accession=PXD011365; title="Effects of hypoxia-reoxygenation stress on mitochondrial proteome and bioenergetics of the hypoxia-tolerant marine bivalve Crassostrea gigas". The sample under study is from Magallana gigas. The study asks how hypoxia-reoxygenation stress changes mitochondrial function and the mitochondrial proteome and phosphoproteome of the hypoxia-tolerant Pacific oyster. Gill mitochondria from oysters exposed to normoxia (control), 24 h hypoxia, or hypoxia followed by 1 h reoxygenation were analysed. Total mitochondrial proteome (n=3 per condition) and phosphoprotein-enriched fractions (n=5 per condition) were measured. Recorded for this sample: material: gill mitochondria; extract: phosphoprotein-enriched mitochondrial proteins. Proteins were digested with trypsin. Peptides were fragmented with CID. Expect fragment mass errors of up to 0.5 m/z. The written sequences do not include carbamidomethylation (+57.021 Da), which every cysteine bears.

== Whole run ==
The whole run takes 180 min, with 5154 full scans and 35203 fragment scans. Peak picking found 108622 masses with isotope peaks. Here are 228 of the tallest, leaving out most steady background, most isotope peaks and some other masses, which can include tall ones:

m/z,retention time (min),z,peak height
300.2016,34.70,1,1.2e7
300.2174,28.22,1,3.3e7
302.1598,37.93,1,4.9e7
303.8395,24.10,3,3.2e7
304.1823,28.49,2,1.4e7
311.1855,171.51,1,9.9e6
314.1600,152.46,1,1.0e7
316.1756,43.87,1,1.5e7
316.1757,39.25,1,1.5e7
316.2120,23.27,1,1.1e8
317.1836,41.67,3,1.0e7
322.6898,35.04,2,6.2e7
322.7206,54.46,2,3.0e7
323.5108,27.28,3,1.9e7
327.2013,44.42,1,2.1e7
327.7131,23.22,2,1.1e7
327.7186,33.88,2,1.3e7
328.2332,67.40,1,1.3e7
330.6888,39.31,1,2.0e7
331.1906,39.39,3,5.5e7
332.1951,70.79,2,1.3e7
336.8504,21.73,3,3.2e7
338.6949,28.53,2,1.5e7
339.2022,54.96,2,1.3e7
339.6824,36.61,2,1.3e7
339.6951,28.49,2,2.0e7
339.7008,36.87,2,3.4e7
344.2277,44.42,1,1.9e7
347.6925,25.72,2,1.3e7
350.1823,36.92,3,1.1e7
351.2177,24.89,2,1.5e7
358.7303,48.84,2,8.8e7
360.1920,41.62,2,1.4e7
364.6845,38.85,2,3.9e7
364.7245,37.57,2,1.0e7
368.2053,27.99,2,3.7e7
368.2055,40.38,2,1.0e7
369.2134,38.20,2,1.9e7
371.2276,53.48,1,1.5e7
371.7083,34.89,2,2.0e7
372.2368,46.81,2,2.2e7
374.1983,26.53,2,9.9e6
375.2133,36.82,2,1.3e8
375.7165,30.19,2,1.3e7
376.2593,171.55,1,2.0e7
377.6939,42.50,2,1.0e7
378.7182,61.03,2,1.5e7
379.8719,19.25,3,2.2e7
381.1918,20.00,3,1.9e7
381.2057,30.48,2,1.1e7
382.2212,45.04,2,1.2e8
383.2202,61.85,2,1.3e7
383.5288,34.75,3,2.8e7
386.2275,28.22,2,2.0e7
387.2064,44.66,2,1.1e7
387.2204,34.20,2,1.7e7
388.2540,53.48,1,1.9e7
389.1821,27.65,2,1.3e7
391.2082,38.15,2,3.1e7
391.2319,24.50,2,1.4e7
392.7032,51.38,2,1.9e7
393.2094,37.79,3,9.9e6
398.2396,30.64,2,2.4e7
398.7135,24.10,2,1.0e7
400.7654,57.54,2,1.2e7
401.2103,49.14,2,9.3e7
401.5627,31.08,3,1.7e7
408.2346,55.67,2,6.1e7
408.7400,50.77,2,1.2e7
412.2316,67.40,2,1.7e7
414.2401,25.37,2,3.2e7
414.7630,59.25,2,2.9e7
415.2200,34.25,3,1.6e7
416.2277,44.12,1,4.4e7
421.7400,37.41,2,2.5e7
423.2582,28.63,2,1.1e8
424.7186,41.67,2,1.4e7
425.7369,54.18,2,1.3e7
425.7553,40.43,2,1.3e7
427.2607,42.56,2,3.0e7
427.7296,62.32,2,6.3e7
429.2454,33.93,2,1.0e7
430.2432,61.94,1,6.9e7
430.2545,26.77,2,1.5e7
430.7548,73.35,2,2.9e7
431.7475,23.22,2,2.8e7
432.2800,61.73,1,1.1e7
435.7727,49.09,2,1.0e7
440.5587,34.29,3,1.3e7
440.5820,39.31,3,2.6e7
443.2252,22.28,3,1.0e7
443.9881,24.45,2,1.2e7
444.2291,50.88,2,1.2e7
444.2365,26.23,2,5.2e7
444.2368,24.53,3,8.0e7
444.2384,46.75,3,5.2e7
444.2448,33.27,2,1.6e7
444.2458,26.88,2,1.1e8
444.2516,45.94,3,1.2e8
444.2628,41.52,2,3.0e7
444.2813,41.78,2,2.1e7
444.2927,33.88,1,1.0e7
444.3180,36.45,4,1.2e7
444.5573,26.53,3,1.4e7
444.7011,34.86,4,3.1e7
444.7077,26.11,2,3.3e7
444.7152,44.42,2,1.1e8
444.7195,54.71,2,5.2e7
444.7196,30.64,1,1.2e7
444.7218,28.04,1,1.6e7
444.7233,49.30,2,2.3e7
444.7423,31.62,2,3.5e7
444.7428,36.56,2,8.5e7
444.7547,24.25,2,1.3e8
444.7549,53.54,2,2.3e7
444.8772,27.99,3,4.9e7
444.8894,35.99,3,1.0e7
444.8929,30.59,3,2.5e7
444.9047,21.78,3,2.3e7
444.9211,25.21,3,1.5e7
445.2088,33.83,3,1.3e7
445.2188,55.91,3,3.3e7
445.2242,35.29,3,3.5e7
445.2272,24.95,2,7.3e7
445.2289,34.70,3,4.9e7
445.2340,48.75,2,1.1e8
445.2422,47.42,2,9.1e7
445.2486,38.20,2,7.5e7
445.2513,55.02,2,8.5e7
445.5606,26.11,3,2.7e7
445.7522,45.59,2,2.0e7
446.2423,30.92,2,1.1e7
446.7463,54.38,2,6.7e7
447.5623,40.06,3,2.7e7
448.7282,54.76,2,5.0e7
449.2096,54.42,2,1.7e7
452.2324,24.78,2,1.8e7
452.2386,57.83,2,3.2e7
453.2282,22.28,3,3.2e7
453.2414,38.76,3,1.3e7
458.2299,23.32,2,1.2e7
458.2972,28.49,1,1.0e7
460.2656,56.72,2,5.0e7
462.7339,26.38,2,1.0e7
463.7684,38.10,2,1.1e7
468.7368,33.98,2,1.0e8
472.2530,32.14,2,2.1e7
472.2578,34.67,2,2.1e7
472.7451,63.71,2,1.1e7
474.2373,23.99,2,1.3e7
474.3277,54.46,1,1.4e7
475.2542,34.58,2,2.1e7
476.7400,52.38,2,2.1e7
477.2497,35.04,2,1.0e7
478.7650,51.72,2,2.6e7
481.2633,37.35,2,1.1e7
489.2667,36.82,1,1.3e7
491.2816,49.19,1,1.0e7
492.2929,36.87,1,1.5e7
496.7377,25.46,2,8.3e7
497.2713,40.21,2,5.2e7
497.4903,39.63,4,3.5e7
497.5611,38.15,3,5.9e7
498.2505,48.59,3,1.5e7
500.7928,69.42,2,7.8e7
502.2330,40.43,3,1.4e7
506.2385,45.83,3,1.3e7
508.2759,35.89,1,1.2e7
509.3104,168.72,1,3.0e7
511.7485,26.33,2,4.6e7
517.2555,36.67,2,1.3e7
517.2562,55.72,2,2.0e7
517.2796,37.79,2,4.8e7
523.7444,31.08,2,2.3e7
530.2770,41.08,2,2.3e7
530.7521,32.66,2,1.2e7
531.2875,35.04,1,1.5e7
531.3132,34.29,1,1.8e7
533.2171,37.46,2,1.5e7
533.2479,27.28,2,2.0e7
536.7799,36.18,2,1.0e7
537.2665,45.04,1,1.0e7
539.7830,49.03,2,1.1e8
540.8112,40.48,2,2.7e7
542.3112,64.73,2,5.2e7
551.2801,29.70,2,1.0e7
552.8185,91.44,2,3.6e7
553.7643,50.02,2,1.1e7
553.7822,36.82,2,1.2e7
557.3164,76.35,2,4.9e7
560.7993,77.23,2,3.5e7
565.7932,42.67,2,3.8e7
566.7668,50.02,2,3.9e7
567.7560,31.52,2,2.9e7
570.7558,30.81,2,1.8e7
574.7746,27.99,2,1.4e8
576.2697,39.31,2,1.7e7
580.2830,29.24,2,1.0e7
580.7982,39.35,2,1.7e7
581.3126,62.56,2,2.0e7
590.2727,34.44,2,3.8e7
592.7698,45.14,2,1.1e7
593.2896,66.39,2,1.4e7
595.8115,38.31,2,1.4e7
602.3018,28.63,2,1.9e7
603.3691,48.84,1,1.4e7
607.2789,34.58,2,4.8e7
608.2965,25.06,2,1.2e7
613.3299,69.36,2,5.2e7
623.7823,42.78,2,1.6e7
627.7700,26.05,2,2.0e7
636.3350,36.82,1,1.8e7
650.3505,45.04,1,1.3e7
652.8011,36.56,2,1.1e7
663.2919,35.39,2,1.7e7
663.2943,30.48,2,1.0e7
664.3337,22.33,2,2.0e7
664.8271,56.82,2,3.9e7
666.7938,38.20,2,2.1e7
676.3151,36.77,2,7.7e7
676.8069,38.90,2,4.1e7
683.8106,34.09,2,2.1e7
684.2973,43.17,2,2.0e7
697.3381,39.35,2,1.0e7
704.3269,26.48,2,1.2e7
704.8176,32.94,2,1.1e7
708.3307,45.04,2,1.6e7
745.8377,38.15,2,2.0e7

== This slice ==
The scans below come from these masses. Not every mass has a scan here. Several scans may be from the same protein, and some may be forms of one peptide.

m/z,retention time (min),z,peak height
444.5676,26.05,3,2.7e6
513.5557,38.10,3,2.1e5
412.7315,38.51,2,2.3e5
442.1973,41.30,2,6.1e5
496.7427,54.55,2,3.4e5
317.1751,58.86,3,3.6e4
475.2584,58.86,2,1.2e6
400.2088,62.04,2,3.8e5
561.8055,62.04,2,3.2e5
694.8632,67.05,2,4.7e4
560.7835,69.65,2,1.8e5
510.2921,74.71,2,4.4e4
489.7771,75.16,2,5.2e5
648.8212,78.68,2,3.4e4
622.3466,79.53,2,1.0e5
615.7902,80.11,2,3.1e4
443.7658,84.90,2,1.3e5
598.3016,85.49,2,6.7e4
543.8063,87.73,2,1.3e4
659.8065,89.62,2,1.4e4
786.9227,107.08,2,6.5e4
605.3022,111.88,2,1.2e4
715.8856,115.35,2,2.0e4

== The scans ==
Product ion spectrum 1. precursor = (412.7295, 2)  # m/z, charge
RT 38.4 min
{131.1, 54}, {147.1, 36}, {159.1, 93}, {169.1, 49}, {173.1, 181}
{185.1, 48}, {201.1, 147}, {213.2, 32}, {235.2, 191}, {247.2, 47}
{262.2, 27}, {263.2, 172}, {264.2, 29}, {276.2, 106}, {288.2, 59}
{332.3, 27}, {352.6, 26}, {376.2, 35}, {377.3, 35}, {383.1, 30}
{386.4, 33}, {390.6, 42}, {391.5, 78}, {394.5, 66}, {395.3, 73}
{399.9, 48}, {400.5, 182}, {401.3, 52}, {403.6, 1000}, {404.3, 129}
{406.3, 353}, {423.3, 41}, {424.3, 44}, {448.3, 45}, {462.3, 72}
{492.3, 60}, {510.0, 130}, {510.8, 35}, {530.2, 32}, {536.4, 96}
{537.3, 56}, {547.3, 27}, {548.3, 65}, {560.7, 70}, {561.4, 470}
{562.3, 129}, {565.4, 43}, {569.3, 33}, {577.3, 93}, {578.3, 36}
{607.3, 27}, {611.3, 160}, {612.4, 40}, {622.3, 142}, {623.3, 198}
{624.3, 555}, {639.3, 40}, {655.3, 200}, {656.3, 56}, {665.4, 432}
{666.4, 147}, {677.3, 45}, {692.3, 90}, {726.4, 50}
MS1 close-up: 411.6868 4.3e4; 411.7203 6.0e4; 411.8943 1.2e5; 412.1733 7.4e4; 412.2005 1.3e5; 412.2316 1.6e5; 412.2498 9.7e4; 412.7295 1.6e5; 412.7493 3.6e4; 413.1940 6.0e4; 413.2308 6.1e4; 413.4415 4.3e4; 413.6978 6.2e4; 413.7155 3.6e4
Matches: unknown

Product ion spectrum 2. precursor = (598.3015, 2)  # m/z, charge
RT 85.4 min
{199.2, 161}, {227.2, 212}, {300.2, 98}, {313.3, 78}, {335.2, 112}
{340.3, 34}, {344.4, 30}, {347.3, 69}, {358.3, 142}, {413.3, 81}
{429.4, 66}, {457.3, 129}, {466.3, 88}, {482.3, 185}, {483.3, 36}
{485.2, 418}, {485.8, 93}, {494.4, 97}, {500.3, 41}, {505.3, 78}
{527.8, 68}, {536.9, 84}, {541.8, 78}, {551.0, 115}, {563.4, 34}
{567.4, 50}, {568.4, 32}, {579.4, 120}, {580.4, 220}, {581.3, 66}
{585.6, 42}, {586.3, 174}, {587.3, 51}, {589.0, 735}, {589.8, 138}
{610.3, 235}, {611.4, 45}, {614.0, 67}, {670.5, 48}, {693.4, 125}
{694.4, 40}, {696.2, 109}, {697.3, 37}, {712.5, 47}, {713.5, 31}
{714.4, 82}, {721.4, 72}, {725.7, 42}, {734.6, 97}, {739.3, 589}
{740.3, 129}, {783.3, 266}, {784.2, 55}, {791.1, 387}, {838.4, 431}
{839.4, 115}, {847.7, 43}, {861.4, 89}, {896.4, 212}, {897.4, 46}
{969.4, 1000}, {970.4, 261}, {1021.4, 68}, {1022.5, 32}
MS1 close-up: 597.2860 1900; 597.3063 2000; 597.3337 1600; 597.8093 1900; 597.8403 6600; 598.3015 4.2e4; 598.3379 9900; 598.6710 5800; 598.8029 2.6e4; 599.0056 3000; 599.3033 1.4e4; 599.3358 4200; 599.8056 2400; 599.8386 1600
Matches:
#1 IIMVEQFCR, confident
Ion assignments:
a2 199.2
b2 227.2
y2 335.2
b3-H2O 340.3
b3 358.3
a4 429.4
b4 457.3
y3 482.3
y3 M+1 483.3
y7++ 485.2
y8++ 541.8
b5 586.3
b5 M+1 587.3
parent-H2O++ 589.0
y4 610.3
y4 M+1 611.4
b6 714.4
y5-H2O 721.4
y5 739.3
y5 M+1 740.3
y6 838.4
y6 M+1 839.4
b7 861.4
y7 969.4
y7 M+1 970.4
b8 1021.4
b8 M+1 1022.5

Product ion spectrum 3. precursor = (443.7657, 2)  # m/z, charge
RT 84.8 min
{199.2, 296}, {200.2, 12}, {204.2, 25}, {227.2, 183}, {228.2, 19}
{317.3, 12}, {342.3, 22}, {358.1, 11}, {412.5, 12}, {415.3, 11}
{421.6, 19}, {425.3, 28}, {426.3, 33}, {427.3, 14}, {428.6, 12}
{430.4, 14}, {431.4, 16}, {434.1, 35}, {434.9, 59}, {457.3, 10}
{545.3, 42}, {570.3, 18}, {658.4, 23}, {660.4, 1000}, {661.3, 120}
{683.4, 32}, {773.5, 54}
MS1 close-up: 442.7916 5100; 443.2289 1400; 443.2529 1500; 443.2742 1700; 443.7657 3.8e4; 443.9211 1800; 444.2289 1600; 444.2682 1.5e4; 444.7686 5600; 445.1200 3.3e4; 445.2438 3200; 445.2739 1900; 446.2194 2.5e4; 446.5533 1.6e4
Matches:
#1 LIDDLIGK, confident
Ion assignments:
a2 199.2
y2 204.2
b2 227.2
b3 342.3
parent-H2O++ 434.9
b4 457.3
y5 545.3
b5 570.3
y6 660.4
y6 M+1 661.3
b6 683.4
y7 773.5

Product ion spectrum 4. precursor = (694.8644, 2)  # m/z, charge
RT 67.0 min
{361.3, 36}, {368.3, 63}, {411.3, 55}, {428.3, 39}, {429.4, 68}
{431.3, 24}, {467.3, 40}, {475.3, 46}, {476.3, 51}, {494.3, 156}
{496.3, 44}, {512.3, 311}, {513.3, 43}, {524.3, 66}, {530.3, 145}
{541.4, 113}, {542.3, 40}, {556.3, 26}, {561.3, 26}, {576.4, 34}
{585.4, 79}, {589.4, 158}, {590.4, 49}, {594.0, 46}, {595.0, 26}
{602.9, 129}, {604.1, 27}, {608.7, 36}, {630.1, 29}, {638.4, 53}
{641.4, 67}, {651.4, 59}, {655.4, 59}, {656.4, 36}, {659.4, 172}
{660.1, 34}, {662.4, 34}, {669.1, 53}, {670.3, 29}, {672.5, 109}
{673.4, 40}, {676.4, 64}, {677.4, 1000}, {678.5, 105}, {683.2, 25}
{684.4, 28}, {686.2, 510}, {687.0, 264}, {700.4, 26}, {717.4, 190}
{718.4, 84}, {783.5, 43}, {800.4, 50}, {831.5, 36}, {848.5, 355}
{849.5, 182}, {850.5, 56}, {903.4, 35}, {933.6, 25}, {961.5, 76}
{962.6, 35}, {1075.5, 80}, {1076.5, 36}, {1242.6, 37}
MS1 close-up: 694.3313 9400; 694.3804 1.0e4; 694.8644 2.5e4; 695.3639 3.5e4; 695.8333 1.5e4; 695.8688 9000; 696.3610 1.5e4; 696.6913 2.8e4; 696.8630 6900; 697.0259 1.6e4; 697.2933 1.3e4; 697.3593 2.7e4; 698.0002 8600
Matches:
#1 LAENLMQNNTLK, confident
Ion assignments:
y3 361.3
b4-NH3 411.3
b4 428.3
y4 475.3
b5-NH3 524.3
b5 541.4
b5 M+1 542.3
y5 589.4
y5 M+1 590.4
y10++ 602.9
y11++ 638.4
b6-NH3 655.4
b6 672.5
b6 M+1 673.4
parent-H2O++ 686.2
y6-NH3 700.4
y6 717.4
y6 M+1 718.4
b7-NH3 783.5
b7 800.4
y7-NH3 831.5
y7 848.5
y7 M+1 849.5
y8 961.5
y8 M+1 962.6
y9 1075.5
y9 M+1 1076.5
b11 1242.6

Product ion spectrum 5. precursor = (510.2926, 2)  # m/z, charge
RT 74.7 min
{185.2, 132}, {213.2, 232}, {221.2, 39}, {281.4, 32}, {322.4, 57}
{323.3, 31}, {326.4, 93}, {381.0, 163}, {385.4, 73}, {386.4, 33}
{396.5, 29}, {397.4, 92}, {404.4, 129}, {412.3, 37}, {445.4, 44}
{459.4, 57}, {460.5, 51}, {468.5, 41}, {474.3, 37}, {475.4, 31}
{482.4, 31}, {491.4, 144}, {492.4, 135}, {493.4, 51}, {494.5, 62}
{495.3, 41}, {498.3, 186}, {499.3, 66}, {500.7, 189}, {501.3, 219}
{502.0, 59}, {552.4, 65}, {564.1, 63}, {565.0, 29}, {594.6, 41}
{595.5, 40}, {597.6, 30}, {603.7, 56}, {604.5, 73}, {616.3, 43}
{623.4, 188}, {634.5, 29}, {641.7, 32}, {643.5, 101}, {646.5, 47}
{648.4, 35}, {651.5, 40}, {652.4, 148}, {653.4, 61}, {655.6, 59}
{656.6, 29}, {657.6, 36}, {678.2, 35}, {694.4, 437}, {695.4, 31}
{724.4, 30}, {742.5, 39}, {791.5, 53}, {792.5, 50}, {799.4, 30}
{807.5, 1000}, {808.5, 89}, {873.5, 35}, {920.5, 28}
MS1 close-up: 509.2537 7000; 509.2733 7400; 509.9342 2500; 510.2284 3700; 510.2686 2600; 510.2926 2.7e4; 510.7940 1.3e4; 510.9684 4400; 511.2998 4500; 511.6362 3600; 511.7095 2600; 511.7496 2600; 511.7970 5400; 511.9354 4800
Matches:
#1 VLIAAEEFK, confident
Ion assignments:
a2 185.2
b2 213.2
b3 326.4
b4 397.4
y7++ 404.4
b5 468.5
parent-H2O++ 501.3
y4 552.4
b6 597.6
y5 623.4
y6 694.4
y6 M+1 695.4
y7 807.5
y7 M+1 808.5
b8 873.5
y8 920.5

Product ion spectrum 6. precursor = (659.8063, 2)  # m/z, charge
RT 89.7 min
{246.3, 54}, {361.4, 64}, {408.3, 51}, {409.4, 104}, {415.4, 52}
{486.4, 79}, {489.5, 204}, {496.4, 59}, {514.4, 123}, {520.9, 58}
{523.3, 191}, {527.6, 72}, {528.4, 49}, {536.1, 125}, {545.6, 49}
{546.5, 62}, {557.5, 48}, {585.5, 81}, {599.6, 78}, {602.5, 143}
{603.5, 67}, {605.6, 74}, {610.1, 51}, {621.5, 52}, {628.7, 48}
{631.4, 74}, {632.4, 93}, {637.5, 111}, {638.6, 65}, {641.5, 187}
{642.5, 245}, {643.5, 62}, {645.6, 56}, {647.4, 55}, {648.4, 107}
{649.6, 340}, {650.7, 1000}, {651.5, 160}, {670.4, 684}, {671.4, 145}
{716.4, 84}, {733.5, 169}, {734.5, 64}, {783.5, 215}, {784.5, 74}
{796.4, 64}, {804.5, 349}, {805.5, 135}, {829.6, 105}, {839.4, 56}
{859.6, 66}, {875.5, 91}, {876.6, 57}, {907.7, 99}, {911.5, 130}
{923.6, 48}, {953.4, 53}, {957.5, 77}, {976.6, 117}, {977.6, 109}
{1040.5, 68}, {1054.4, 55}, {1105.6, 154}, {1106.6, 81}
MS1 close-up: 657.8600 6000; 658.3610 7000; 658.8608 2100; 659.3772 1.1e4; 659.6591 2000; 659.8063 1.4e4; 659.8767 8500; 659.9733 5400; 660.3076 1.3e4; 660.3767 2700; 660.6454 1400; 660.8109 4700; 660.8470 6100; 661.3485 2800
Matches:
#1 YDEQIFNYAR, confident
Ion assignments:
y2 246.3
b3 408.3
y3 409.4
y8++ 520.9
y4 523.3
b5-H2O 631.4
b5-NH3 632.4
b5 649.6
parent-H2O++ 650.7
y5 670.4
y5 M+1 671.4
y6 783.5
y6 M+1 784.5
b6 796.4
y7 911.5
y8 1040.5

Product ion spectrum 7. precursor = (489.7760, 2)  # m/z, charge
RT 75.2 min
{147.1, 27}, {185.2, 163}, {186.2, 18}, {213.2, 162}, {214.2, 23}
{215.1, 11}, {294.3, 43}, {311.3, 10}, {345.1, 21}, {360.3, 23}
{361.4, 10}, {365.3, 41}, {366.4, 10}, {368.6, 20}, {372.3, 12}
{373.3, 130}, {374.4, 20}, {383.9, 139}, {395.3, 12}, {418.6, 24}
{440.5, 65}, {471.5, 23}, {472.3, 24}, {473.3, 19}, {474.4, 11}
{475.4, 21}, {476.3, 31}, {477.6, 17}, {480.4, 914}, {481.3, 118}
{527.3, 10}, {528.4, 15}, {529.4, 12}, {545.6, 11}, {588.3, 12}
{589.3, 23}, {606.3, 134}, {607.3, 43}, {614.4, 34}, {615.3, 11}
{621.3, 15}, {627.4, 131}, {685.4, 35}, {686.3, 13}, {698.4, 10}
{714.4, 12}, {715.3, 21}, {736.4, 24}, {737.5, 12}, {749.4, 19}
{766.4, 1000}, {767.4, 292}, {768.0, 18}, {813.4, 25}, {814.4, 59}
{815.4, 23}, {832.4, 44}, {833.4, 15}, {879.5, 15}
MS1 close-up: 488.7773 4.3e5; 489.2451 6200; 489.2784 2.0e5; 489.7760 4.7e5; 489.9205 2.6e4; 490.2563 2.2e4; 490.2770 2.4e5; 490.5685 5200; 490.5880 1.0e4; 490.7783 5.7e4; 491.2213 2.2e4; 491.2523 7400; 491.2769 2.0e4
Matches:
#1 VICLQAFK, confident
Ion assignments:
y1 147.1
a2 185.2
b2 213.2
y2 294.3
y3 365.3
y3 M+1 366.4
b3 373.3
b3 M+1 374.4
y6++ 383.9
y7++ 440.5
y4-NH3 476.3
parent-H2O++ 480.4
y5-NH3 589.3
y5 606.3
y5 M+1 607.3
b5 614.4
b5 M+1 615.3
b6 685.4
b6 M+1 686.3
y6 766.4
y6 M+1 767.4
b7-H2O 814.4
b7 832.4
b7 M+1 833.4

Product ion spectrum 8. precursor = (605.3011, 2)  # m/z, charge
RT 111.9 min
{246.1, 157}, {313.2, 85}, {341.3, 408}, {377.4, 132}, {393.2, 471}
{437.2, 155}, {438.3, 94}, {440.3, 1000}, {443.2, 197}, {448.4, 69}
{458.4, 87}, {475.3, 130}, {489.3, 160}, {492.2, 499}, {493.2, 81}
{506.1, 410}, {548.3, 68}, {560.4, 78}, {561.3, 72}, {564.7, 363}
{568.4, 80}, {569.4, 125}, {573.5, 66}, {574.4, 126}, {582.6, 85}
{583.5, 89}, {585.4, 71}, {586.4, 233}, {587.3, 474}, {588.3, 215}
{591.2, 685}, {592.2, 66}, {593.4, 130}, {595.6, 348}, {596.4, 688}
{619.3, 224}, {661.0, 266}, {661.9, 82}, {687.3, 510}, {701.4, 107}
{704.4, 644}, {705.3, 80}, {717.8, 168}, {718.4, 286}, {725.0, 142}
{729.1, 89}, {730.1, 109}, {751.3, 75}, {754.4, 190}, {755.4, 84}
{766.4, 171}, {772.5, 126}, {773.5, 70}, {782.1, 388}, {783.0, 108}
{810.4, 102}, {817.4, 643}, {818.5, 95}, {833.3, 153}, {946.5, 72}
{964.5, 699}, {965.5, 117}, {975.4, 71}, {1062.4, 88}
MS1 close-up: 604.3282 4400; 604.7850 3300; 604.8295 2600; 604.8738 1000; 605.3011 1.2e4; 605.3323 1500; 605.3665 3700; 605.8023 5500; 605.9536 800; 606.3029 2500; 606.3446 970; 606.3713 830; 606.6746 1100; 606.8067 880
Matches:
#1 NMFLLVDSDR, confident
Ion assignments:
b2 246.1
b3 393.2
b4-NH3 489.3
y4 492.2
y4 M+1 493.2
b4 506.1
y9++ 548.3
y5 591.2
y5 M+1 592.2
parent-H2O++ 596.4
b5 619.3
b6-NH3 701.4
y6 704.4
y6 M+1 705.3
b6 718.4
y7 817.4
y7 M+1 818.5
y8-H2O 946.5
y8 964.5
y8 M+1 965.5

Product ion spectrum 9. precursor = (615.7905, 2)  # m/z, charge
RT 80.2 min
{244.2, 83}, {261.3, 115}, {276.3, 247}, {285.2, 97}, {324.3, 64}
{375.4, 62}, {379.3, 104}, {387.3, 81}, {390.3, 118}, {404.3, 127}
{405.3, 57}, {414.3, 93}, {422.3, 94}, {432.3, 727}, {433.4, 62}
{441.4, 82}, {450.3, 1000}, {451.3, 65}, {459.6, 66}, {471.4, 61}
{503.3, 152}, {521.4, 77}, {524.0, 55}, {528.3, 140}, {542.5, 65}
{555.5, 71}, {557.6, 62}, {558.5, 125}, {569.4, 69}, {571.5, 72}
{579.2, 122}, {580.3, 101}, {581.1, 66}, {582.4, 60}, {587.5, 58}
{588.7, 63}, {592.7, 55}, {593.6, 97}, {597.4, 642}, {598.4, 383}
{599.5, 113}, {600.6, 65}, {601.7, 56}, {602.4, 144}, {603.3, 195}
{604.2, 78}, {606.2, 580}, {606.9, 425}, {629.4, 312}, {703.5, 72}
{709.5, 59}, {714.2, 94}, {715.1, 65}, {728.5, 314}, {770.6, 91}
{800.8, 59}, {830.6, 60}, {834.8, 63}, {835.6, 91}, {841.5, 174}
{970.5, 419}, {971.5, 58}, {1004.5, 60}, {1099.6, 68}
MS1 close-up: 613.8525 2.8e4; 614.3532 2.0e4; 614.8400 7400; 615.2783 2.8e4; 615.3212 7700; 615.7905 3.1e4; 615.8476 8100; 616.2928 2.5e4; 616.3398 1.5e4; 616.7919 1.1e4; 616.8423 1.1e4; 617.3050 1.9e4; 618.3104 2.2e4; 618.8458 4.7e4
Matches:
#1 MEELVTSMYK, confident
Ion assignments:
b2 261.3
b3 390.3
y3 441.4
b4 503.3
y4 528.3
b5 602.4
y5 629.4
b6 703.5
y6 728.5
y7 841.5
y8 970.5
y8 M+1 971.5
y9 1099.6

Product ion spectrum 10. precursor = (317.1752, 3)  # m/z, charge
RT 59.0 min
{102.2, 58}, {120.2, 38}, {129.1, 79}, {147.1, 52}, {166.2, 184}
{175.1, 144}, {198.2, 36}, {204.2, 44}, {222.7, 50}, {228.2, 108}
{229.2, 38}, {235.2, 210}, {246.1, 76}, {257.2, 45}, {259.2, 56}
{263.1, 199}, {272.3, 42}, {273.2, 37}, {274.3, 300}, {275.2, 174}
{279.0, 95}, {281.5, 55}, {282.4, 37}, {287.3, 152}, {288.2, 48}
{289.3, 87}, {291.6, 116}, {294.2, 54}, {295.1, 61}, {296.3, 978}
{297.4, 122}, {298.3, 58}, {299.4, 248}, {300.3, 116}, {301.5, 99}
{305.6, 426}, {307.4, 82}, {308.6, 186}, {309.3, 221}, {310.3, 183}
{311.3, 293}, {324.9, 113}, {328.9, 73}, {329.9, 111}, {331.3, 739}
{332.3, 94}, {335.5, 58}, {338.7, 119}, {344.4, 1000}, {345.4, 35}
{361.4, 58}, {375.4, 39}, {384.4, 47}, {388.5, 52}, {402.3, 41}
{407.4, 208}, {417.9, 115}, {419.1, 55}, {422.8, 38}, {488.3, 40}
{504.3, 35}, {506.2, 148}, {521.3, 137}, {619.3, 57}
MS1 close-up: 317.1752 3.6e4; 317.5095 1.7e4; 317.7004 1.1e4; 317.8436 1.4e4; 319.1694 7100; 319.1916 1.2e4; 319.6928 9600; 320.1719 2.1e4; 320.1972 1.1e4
Matches:
#1 DFKDLGVR, confident
Ion assignments:
F immonium 120.2
y3++ 166.2
y1 175.1
y4++ 222.7
a2 235.2
y2-NH3 257.2
b2 263.1
y2 274.3
parent-H2O+++ 311.3
y3 331.3
b6++ 338.7
y6++ 344.4
y7++ 417.9
b4 506.2
b5 619.3

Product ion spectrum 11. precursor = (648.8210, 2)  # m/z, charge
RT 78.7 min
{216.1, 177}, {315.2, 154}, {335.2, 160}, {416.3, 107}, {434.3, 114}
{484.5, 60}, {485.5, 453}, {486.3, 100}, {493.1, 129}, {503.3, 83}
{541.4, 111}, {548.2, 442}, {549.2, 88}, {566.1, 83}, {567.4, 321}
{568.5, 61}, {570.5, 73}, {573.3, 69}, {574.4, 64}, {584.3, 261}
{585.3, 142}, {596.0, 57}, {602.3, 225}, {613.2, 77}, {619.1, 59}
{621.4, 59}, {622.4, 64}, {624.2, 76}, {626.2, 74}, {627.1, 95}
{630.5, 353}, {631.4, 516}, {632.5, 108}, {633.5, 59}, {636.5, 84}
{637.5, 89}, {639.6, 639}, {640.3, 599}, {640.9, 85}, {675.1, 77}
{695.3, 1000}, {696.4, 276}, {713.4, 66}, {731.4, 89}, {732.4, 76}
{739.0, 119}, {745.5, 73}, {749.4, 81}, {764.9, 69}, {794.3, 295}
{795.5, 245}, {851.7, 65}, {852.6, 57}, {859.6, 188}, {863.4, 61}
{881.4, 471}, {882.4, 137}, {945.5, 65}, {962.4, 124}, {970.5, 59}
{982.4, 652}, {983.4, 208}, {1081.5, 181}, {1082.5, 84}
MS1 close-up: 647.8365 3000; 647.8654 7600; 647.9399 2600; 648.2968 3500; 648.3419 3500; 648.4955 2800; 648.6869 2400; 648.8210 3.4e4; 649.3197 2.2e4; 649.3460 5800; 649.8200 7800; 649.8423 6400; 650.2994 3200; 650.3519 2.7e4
Matches:
#1 TNVTSVFNVCR, confident
Ion assignments:
b2 216.1
b3 315.2
y2 335.2
b4 416.3
y3 434.3
b5 503.3
y9++ 541.4
y4 548.2
y4 M+1 549.2
b6-H2O 584.3
b6 602.3
parent-H2O++ 639.6
y5 695.3
y5 M+1 696.4
b7-H2O 731.4
b7 749.4
y6 794.3
y7 881.4
y7 M+1 882.4
b9-NH3 945.5
b9 962.4
y8 982.4
y8 M+1 983.4
y9 1081.5
y9 M+1 1082.5

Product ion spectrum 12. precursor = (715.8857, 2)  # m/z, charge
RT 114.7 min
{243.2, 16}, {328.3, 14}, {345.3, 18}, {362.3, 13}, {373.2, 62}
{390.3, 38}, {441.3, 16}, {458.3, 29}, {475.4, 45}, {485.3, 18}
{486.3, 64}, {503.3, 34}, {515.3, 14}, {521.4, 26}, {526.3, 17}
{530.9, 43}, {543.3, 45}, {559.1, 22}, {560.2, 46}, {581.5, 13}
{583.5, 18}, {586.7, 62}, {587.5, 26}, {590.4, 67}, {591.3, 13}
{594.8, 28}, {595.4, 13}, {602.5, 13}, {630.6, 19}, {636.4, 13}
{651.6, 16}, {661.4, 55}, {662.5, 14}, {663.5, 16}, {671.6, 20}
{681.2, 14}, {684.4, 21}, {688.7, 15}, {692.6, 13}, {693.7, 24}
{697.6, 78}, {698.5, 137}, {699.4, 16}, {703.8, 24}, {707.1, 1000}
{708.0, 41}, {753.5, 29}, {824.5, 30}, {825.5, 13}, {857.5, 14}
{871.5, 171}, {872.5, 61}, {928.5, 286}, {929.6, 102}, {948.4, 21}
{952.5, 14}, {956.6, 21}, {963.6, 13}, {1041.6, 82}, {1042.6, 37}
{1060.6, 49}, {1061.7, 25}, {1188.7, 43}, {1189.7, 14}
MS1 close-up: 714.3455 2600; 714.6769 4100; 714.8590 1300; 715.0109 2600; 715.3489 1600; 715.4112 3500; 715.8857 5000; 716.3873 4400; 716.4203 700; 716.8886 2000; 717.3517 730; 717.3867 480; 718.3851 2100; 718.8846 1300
Matches:
#1 QNFLGPLADLQSK, confident
Ion assignments:
b3-NH3 373.2
b3 390.3
y4-NH3 458.3
b4-NH3 486.3
b4 503.3
y10++ 521.4
b5-NH3 543.3
b5 560.2
y5 590.4
y5 M+1 591.3
y11++ 594.8
y6 661.4
y6 M+1 662.5
parent-H2O++ 707.1
b7-NH3 753.5
b8-NH3 824.5
b8-NH3 M+1 825.5
y8 871.5
y8 M+1 872.5
y9 928.5
y9 M+1 929.6
b9 956.6
y10 1041.6
y10 M+1 1042.6
y11 1188.7
y11 M+1 1189.7

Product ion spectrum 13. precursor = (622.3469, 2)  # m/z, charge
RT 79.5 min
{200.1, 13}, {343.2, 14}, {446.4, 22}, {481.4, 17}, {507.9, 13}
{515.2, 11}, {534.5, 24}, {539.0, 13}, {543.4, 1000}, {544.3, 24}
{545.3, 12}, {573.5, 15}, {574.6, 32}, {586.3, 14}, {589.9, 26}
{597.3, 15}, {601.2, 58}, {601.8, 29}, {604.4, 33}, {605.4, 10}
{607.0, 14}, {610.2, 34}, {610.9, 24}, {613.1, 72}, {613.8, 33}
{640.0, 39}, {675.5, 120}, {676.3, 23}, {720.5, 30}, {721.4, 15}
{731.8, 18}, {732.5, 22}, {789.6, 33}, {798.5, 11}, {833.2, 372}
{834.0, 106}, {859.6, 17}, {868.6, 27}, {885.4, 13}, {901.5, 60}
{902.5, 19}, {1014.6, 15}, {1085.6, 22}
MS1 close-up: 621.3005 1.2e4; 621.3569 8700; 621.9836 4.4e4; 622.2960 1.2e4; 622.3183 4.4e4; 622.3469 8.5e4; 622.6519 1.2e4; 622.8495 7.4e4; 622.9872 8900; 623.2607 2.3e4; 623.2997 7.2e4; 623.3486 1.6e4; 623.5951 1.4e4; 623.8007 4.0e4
Matches:
#1 SAPSENLVSVLK, fairly confident
Ion assignments:
y4 446.4
y10++ 543.4
b9 885.4
y8 901.5
y8 M+1 902.5
y10 1085.6

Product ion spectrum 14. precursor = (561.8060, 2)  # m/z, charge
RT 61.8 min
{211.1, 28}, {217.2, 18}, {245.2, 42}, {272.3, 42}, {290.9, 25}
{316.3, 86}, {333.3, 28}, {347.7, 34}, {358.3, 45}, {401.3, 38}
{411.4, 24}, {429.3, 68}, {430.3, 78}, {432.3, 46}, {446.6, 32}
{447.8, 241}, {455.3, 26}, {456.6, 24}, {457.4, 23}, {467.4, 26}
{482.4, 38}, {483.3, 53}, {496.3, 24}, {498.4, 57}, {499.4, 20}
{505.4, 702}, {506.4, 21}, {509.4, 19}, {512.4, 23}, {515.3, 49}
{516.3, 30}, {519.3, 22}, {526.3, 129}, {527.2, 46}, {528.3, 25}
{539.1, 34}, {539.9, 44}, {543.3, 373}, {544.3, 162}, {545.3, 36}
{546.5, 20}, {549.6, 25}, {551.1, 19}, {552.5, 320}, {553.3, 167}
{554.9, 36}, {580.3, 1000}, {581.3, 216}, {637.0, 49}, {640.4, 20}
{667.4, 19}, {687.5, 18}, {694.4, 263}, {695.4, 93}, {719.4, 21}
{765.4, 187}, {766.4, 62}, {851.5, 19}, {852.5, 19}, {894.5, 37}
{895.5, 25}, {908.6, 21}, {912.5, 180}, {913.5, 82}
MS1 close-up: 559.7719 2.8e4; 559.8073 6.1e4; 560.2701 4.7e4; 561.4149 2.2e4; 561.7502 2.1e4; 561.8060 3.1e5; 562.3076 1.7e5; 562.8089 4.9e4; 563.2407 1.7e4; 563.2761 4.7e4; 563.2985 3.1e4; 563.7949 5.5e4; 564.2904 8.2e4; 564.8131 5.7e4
Matches:
#1 LPFANPPNPR, confident
Ion assignments:
b2 211.1
y2 272.3
y6++ 347.7
b3 358.3
a4 401.3
b4 429.3
y4 483.3
y9++ 505.4
a5 515.3
b5-NH3 526.3
b5-NH3 M+1 527.2
b5 543.3
b5 M+1 544.3
parent-H2O++ 552.5
y5 580.3
y5 M+1 581.3
b6 640.4
y6 694.4
y6 M+1 695.4
b7-H2O 719.4
y7 765.4
y7 M+1 766.4
b8 851.5
y8-H2O 894.5
y8 912.5
y8 M+1 913.5

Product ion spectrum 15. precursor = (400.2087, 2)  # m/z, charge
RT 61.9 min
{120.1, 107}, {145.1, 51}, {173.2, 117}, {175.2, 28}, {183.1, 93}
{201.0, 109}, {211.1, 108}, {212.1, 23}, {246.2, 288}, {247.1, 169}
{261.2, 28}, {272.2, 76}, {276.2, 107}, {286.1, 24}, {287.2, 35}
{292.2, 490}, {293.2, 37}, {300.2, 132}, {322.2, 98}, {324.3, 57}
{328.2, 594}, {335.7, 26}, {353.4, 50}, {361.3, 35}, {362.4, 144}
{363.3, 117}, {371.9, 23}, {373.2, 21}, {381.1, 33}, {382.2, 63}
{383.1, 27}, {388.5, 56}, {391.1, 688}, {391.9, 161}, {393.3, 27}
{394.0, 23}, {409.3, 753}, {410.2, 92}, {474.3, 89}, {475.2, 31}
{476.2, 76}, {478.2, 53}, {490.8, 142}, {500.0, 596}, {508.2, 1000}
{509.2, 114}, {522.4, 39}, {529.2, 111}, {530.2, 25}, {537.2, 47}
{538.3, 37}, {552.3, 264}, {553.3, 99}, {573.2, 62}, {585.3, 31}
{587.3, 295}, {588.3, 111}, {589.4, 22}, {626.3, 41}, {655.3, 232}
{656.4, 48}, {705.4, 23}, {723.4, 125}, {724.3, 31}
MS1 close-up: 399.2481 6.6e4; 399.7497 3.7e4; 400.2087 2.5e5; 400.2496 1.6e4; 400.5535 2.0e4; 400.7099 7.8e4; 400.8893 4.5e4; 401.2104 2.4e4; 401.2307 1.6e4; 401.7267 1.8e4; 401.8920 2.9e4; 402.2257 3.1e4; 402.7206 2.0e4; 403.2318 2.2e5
Matches:
#1 SGFVSFR, confident
Ion assignments:
F immonium 120.1
b2 145.1
y1 175.2
b3 292.2
y2 322.2
y5++ 328.2
b4-H2O 373.2
y3 409.3
y3 M+1 410.2
b5 478.2
y4 508.2
y4 M+1 509.2
y5 655.3
y5 M+1 656.4

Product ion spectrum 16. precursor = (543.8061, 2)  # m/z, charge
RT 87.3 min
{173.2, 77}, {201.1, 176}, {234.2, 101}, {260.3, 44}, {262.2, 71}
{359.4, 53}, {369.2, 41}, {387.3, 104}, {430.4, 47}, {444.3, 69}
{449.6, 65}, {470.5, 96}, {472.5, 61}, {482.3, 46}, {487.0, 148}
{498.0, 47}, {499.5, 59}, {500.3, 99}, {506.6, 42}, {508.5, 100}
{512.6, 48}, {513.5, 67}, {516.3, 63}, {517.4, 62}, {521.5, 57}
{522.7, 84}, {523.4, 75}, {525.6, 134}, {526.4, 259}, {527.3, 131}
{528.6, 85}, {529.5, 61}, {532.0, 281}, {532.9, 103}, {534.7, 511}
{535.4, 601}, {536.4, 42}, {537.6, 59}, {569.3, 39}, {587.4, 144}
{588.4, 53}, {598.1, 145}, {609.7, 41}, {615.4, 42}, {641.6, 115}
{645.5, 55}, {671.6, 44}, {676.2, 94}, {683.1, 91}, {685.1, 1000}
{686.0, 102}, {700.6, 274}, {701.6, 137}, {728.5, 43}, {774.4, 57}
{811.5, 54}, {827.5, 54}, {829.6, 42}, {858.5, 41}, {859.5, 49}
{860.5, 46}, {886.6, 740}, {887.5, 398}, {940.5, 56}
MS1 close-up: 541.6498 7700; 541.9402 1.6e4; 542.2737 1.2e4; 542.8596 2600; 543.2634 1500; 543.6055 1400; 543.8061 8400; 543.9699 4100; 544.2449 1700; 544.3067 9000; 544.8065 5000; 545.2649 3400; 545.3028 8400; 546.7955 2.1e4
Matches:
#1 AEGEIDLVLK, confident
Ion assignments:
a2 173.2
b2 201.1
y2 260.3
y3 359.4
b4-H2O 369.2
b4 387.3
y4 472.5
b5-H2O 482.3
b5 500.3
y9++ 508.5
parent-H2O++ 534.7
y5 587.4
y5 M+1 588.4
b6 615.4
y6 700.6
y6 M+1 701.6
b7 728.5
y7-H2O 811.5
b8 827.5
y7 829.6
y8 886.6
y8 M+1 887.5
b9 940.5

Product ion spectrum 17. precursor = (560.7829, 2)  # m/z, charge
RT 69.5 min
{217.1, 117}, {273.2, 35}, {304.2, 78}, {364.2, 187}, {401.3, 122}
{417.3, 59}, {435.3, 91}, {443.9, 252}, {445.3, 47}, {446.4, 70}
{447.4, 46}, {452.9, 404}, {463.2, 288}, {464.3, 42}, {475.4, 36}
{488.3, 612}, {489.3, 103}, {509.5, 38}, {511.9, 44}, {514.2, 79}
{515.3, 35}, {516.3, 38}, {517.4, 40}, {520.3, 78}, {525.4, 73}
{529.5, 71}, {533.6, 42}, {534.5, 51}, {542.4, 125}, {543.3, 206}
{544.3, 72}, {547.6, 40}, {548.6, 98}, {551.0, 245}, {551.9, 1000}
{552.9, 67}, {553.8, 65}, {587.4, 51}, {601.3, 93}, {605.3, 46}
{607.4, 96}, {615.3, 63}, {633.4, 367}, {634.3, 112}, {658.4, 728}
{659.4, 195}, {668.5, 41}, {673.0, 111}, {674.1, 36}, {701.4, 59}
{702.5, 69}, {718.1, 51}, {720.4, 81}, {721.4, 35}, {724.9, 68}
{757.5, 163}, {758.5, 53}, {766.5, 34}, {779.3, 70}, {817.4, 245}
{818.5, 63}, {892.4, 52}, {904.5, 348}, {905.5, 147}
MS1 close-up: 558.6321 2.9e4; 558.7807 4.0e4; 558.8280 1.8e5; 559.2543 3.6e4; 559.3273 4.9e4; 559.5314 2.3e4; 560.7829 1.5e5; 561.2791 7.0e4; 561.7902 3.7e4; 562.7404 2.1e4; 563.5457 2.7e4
Matches:
#1 TDFVGISPER, confident
Ion assignments:
b2 217.1
y2 304.2
b3 364.2
y3 401.3
a4 435.3
y8-H2O++ 443.9
b4-H2O 445.3
y8++ 452.9
b4 463.2
b4 M+1 464.3
y4 488.3
y4 M+1 489.3
b5 520.3
parent-H2O++ 551.9
y5 601.3
a6 605.3
b6-H2O 615.3
b6 633.4
b6 M+1 634.3
y6 658.4
y6 M+1 659.4
b7 720.4
b7 M+1 721.4
y7 757.5
y7 M+1 758.5
b8 817.4
b8 M+1 818.5
y8 904.5
y8 M+1 905.5

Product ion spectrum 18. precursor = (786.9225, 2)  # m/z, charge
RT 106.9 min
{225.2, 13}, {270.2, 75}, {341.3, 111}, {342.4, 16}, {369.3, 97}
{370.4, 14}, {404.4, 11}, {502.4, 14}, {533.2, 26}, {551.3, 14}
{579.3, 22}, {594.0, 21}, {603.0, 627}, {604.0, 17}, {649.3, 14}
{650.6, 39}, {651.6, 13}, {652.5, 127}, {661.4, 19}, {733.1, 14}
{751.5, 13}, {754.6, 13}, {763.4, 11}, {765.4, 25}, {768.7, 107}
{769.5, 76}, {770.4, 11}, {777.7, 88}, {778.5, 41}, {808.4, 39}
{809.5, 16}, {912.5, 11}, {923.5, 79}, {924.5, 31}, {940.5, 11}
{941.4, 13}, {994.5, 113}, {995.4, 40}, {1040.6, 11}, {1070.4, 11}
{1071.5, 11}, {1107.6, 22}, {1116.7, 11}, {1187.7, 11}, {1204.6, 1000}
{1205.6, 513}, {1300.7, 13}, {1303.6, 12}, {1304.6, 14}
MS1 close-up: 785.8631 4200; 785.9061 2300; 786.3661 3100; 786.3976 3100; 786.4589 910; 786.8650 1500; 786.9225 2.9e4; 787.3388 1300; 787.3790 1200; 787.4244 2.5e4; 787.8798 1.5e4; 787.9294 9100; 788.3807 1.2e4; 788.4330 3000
Matches: none found

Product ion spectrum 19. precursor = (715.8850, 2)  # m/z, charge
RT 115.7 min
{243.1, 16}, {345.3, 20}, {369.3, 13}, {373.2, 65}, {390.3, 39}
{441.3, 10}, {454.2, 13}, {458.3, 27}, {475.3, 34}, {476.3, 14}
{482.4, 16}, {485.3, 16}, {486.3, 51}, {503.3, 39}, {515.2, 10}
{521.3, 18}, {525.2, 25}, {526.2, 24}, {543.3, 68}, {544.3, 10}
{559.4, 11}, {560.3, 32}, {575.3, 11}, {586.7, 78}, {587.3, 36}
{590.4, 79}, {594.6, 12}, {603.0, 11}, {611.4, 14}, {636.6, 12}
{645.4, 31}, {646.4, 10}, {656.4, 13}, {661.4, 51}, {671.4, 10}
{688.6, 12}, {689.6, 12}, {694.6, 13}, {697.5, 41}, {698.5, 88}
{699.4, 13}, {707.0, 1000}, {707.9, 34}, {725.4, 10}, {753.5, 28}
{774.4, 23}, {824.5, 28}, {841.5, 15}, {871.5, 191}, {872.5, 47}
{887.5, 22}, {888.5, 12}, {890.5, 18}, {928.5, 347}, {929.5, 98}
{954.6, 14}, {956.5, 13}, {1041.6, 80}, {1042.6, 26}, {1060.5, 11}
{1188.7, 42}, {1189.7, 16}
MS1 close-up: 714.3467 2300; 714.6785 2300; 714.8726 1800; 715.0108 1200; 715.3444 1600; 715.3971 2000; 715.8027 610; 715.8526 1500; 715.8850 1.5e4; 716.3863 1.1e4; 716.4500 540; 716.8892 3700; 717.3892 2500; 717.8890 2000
Same precursor as scan 12. Shared peaks include that scan's b3, b4, b5, y5, y6, y8, y9 and y11.
Matches:
#1 QNFLGPLADLQSK, confident
Ion assignments:
y3-NH3 345.3
b3-NH3 373.2
b3 390.3
y4-NH3 458.3
b4-NH3 486.3
b4 503.3
b5-NH3 543.3
b5-NH3 M+1 544.3
b5 560.3
y5 590.4
y6 661.4
parent-H2O++ 707.0
b7-NH3 753.5
y7 774.4
b8-NH3 824.5
y8 871.5
y8 M+1 872.5
y9 928.5
y9 M+1 929.5
y11 1188.7
y11 M+1 1189.7

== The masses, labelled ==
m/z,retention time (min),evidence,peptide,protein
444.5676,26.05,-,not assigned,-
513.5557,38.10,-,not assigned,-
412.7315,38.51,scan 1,not assigned,-
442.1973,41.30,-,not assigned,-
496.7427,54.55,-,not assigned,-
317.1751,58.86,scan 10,DFKDLGVR,3-hydroxyacyl-CoA dehydrogenase type-2 (A0A8W8LXK3)
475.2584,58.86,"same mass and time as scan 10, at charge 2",DFKDLGVR,3-hydroxyacyl-CoA dehydrogenase type-2 (A0A8W8LXK3)
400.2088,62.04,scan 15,SGFVSFR,NAD(P)H oxidase (H2O2-forming) (A0A8W8MSM9)
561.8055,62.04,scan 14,LPFANPPNPR,NAD(P)H oxidase (H2O2-forming) (A0A8W8MSM9)
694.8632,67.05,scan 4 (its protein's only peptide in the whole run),LAENLMQNNTLK,Leucine-rich repeat-containing protein 34 (A0A8W8KDJ0) (rests on one peptide)
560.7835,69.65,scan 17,TDFVGISPER,Dolichyl-diphosphooligosaccharide--protein glycosyltransferase subunit DAD1 (A0A8W8K2R5)
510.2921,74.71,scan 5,VLIAAEEFK,"Medium-chain acyl-CoA ligase ACSF2, mitochondrial (K1R4C4)"
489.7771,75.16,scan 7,VICLQAFK,NAD(P)H oxidase (H2O2-forming) (A0A8W8MSM9)
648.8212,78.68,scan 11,TNVTSVFNVCR,3-hydroxyacyl-CoA dehydrogenase type-2 (A0A8W8LXK3)
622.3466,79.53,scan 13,SAPSENLVSVLK,Dolichyl-diphosphooligosaccharide--protein glycosyltransferase subunit DAD1 (A0A8W8K2R5)
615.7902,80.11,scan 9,MEELVTSMYK,NAD(P)H oxidase (H2O2-forming) (A0A8W8MSM9)
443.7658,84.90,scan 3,LIDDLIGK,Endophilin-A2 (A0A8W8ICQ7)
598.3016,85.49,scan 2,IIMVEQFCR,NAD(P)H oxidase (H2O2-forming) (A0A8W8MSM9)
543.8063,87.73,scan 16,AEGEIDLVLK,NAD(P)H oxidase (H2O2-forming) (A0A8W8MSM9)
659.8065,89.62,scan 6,YDEQIFNYAR,NAD(P)H oxidase (H2O2-forming) (A0A8W8MSM9)
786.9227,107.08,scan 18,not assigned,-
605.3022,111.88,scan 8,NMFLLVDSDR,NAD(P)H oxidase (H2O2-forming) (A0A8W8MSM9)
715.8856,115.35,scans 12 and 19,QNFLGPLADLQSK,Endophilin-A2 (A0A8W8ICQ7)

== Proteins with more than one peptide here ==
- Scans 2, 6, 7, 8, 9, 14, 15 and 16: 8 peptides of NAD(P)H oxidase (H2O2-forming) (A0A8W8MSM9, Magallana gigas). These scans cover residues 224-233, 293-302, 562-570, 808-817, 873-880, 925-941 and 999-1008 of its 1627 residues.
- Scans 3, 12 and 19: 2 peptides of Endophilin-A2 (A0A8W8ICQ7, Magallana gigas). These scans cover residues 46-53 and 137-149 of its 359 residues.
- Scans 10 and 11: 2 peptides of 3-hydroxyacyl-CoA dehydrogenase type-2 (A0A8W8LXK3, Magallana gigas). These scans cover residues 126-136 and 189-196 of its 265 residues.
- Scans 13 and 17: 2 peptides of Dolichyl-diphosphooligosaccharide--protein glycosyltransferase subunit DAD1 (A0A8W8K2R5, Magallana gigas). These scans cover residues 13-24 and 97-106 of its 127 residues.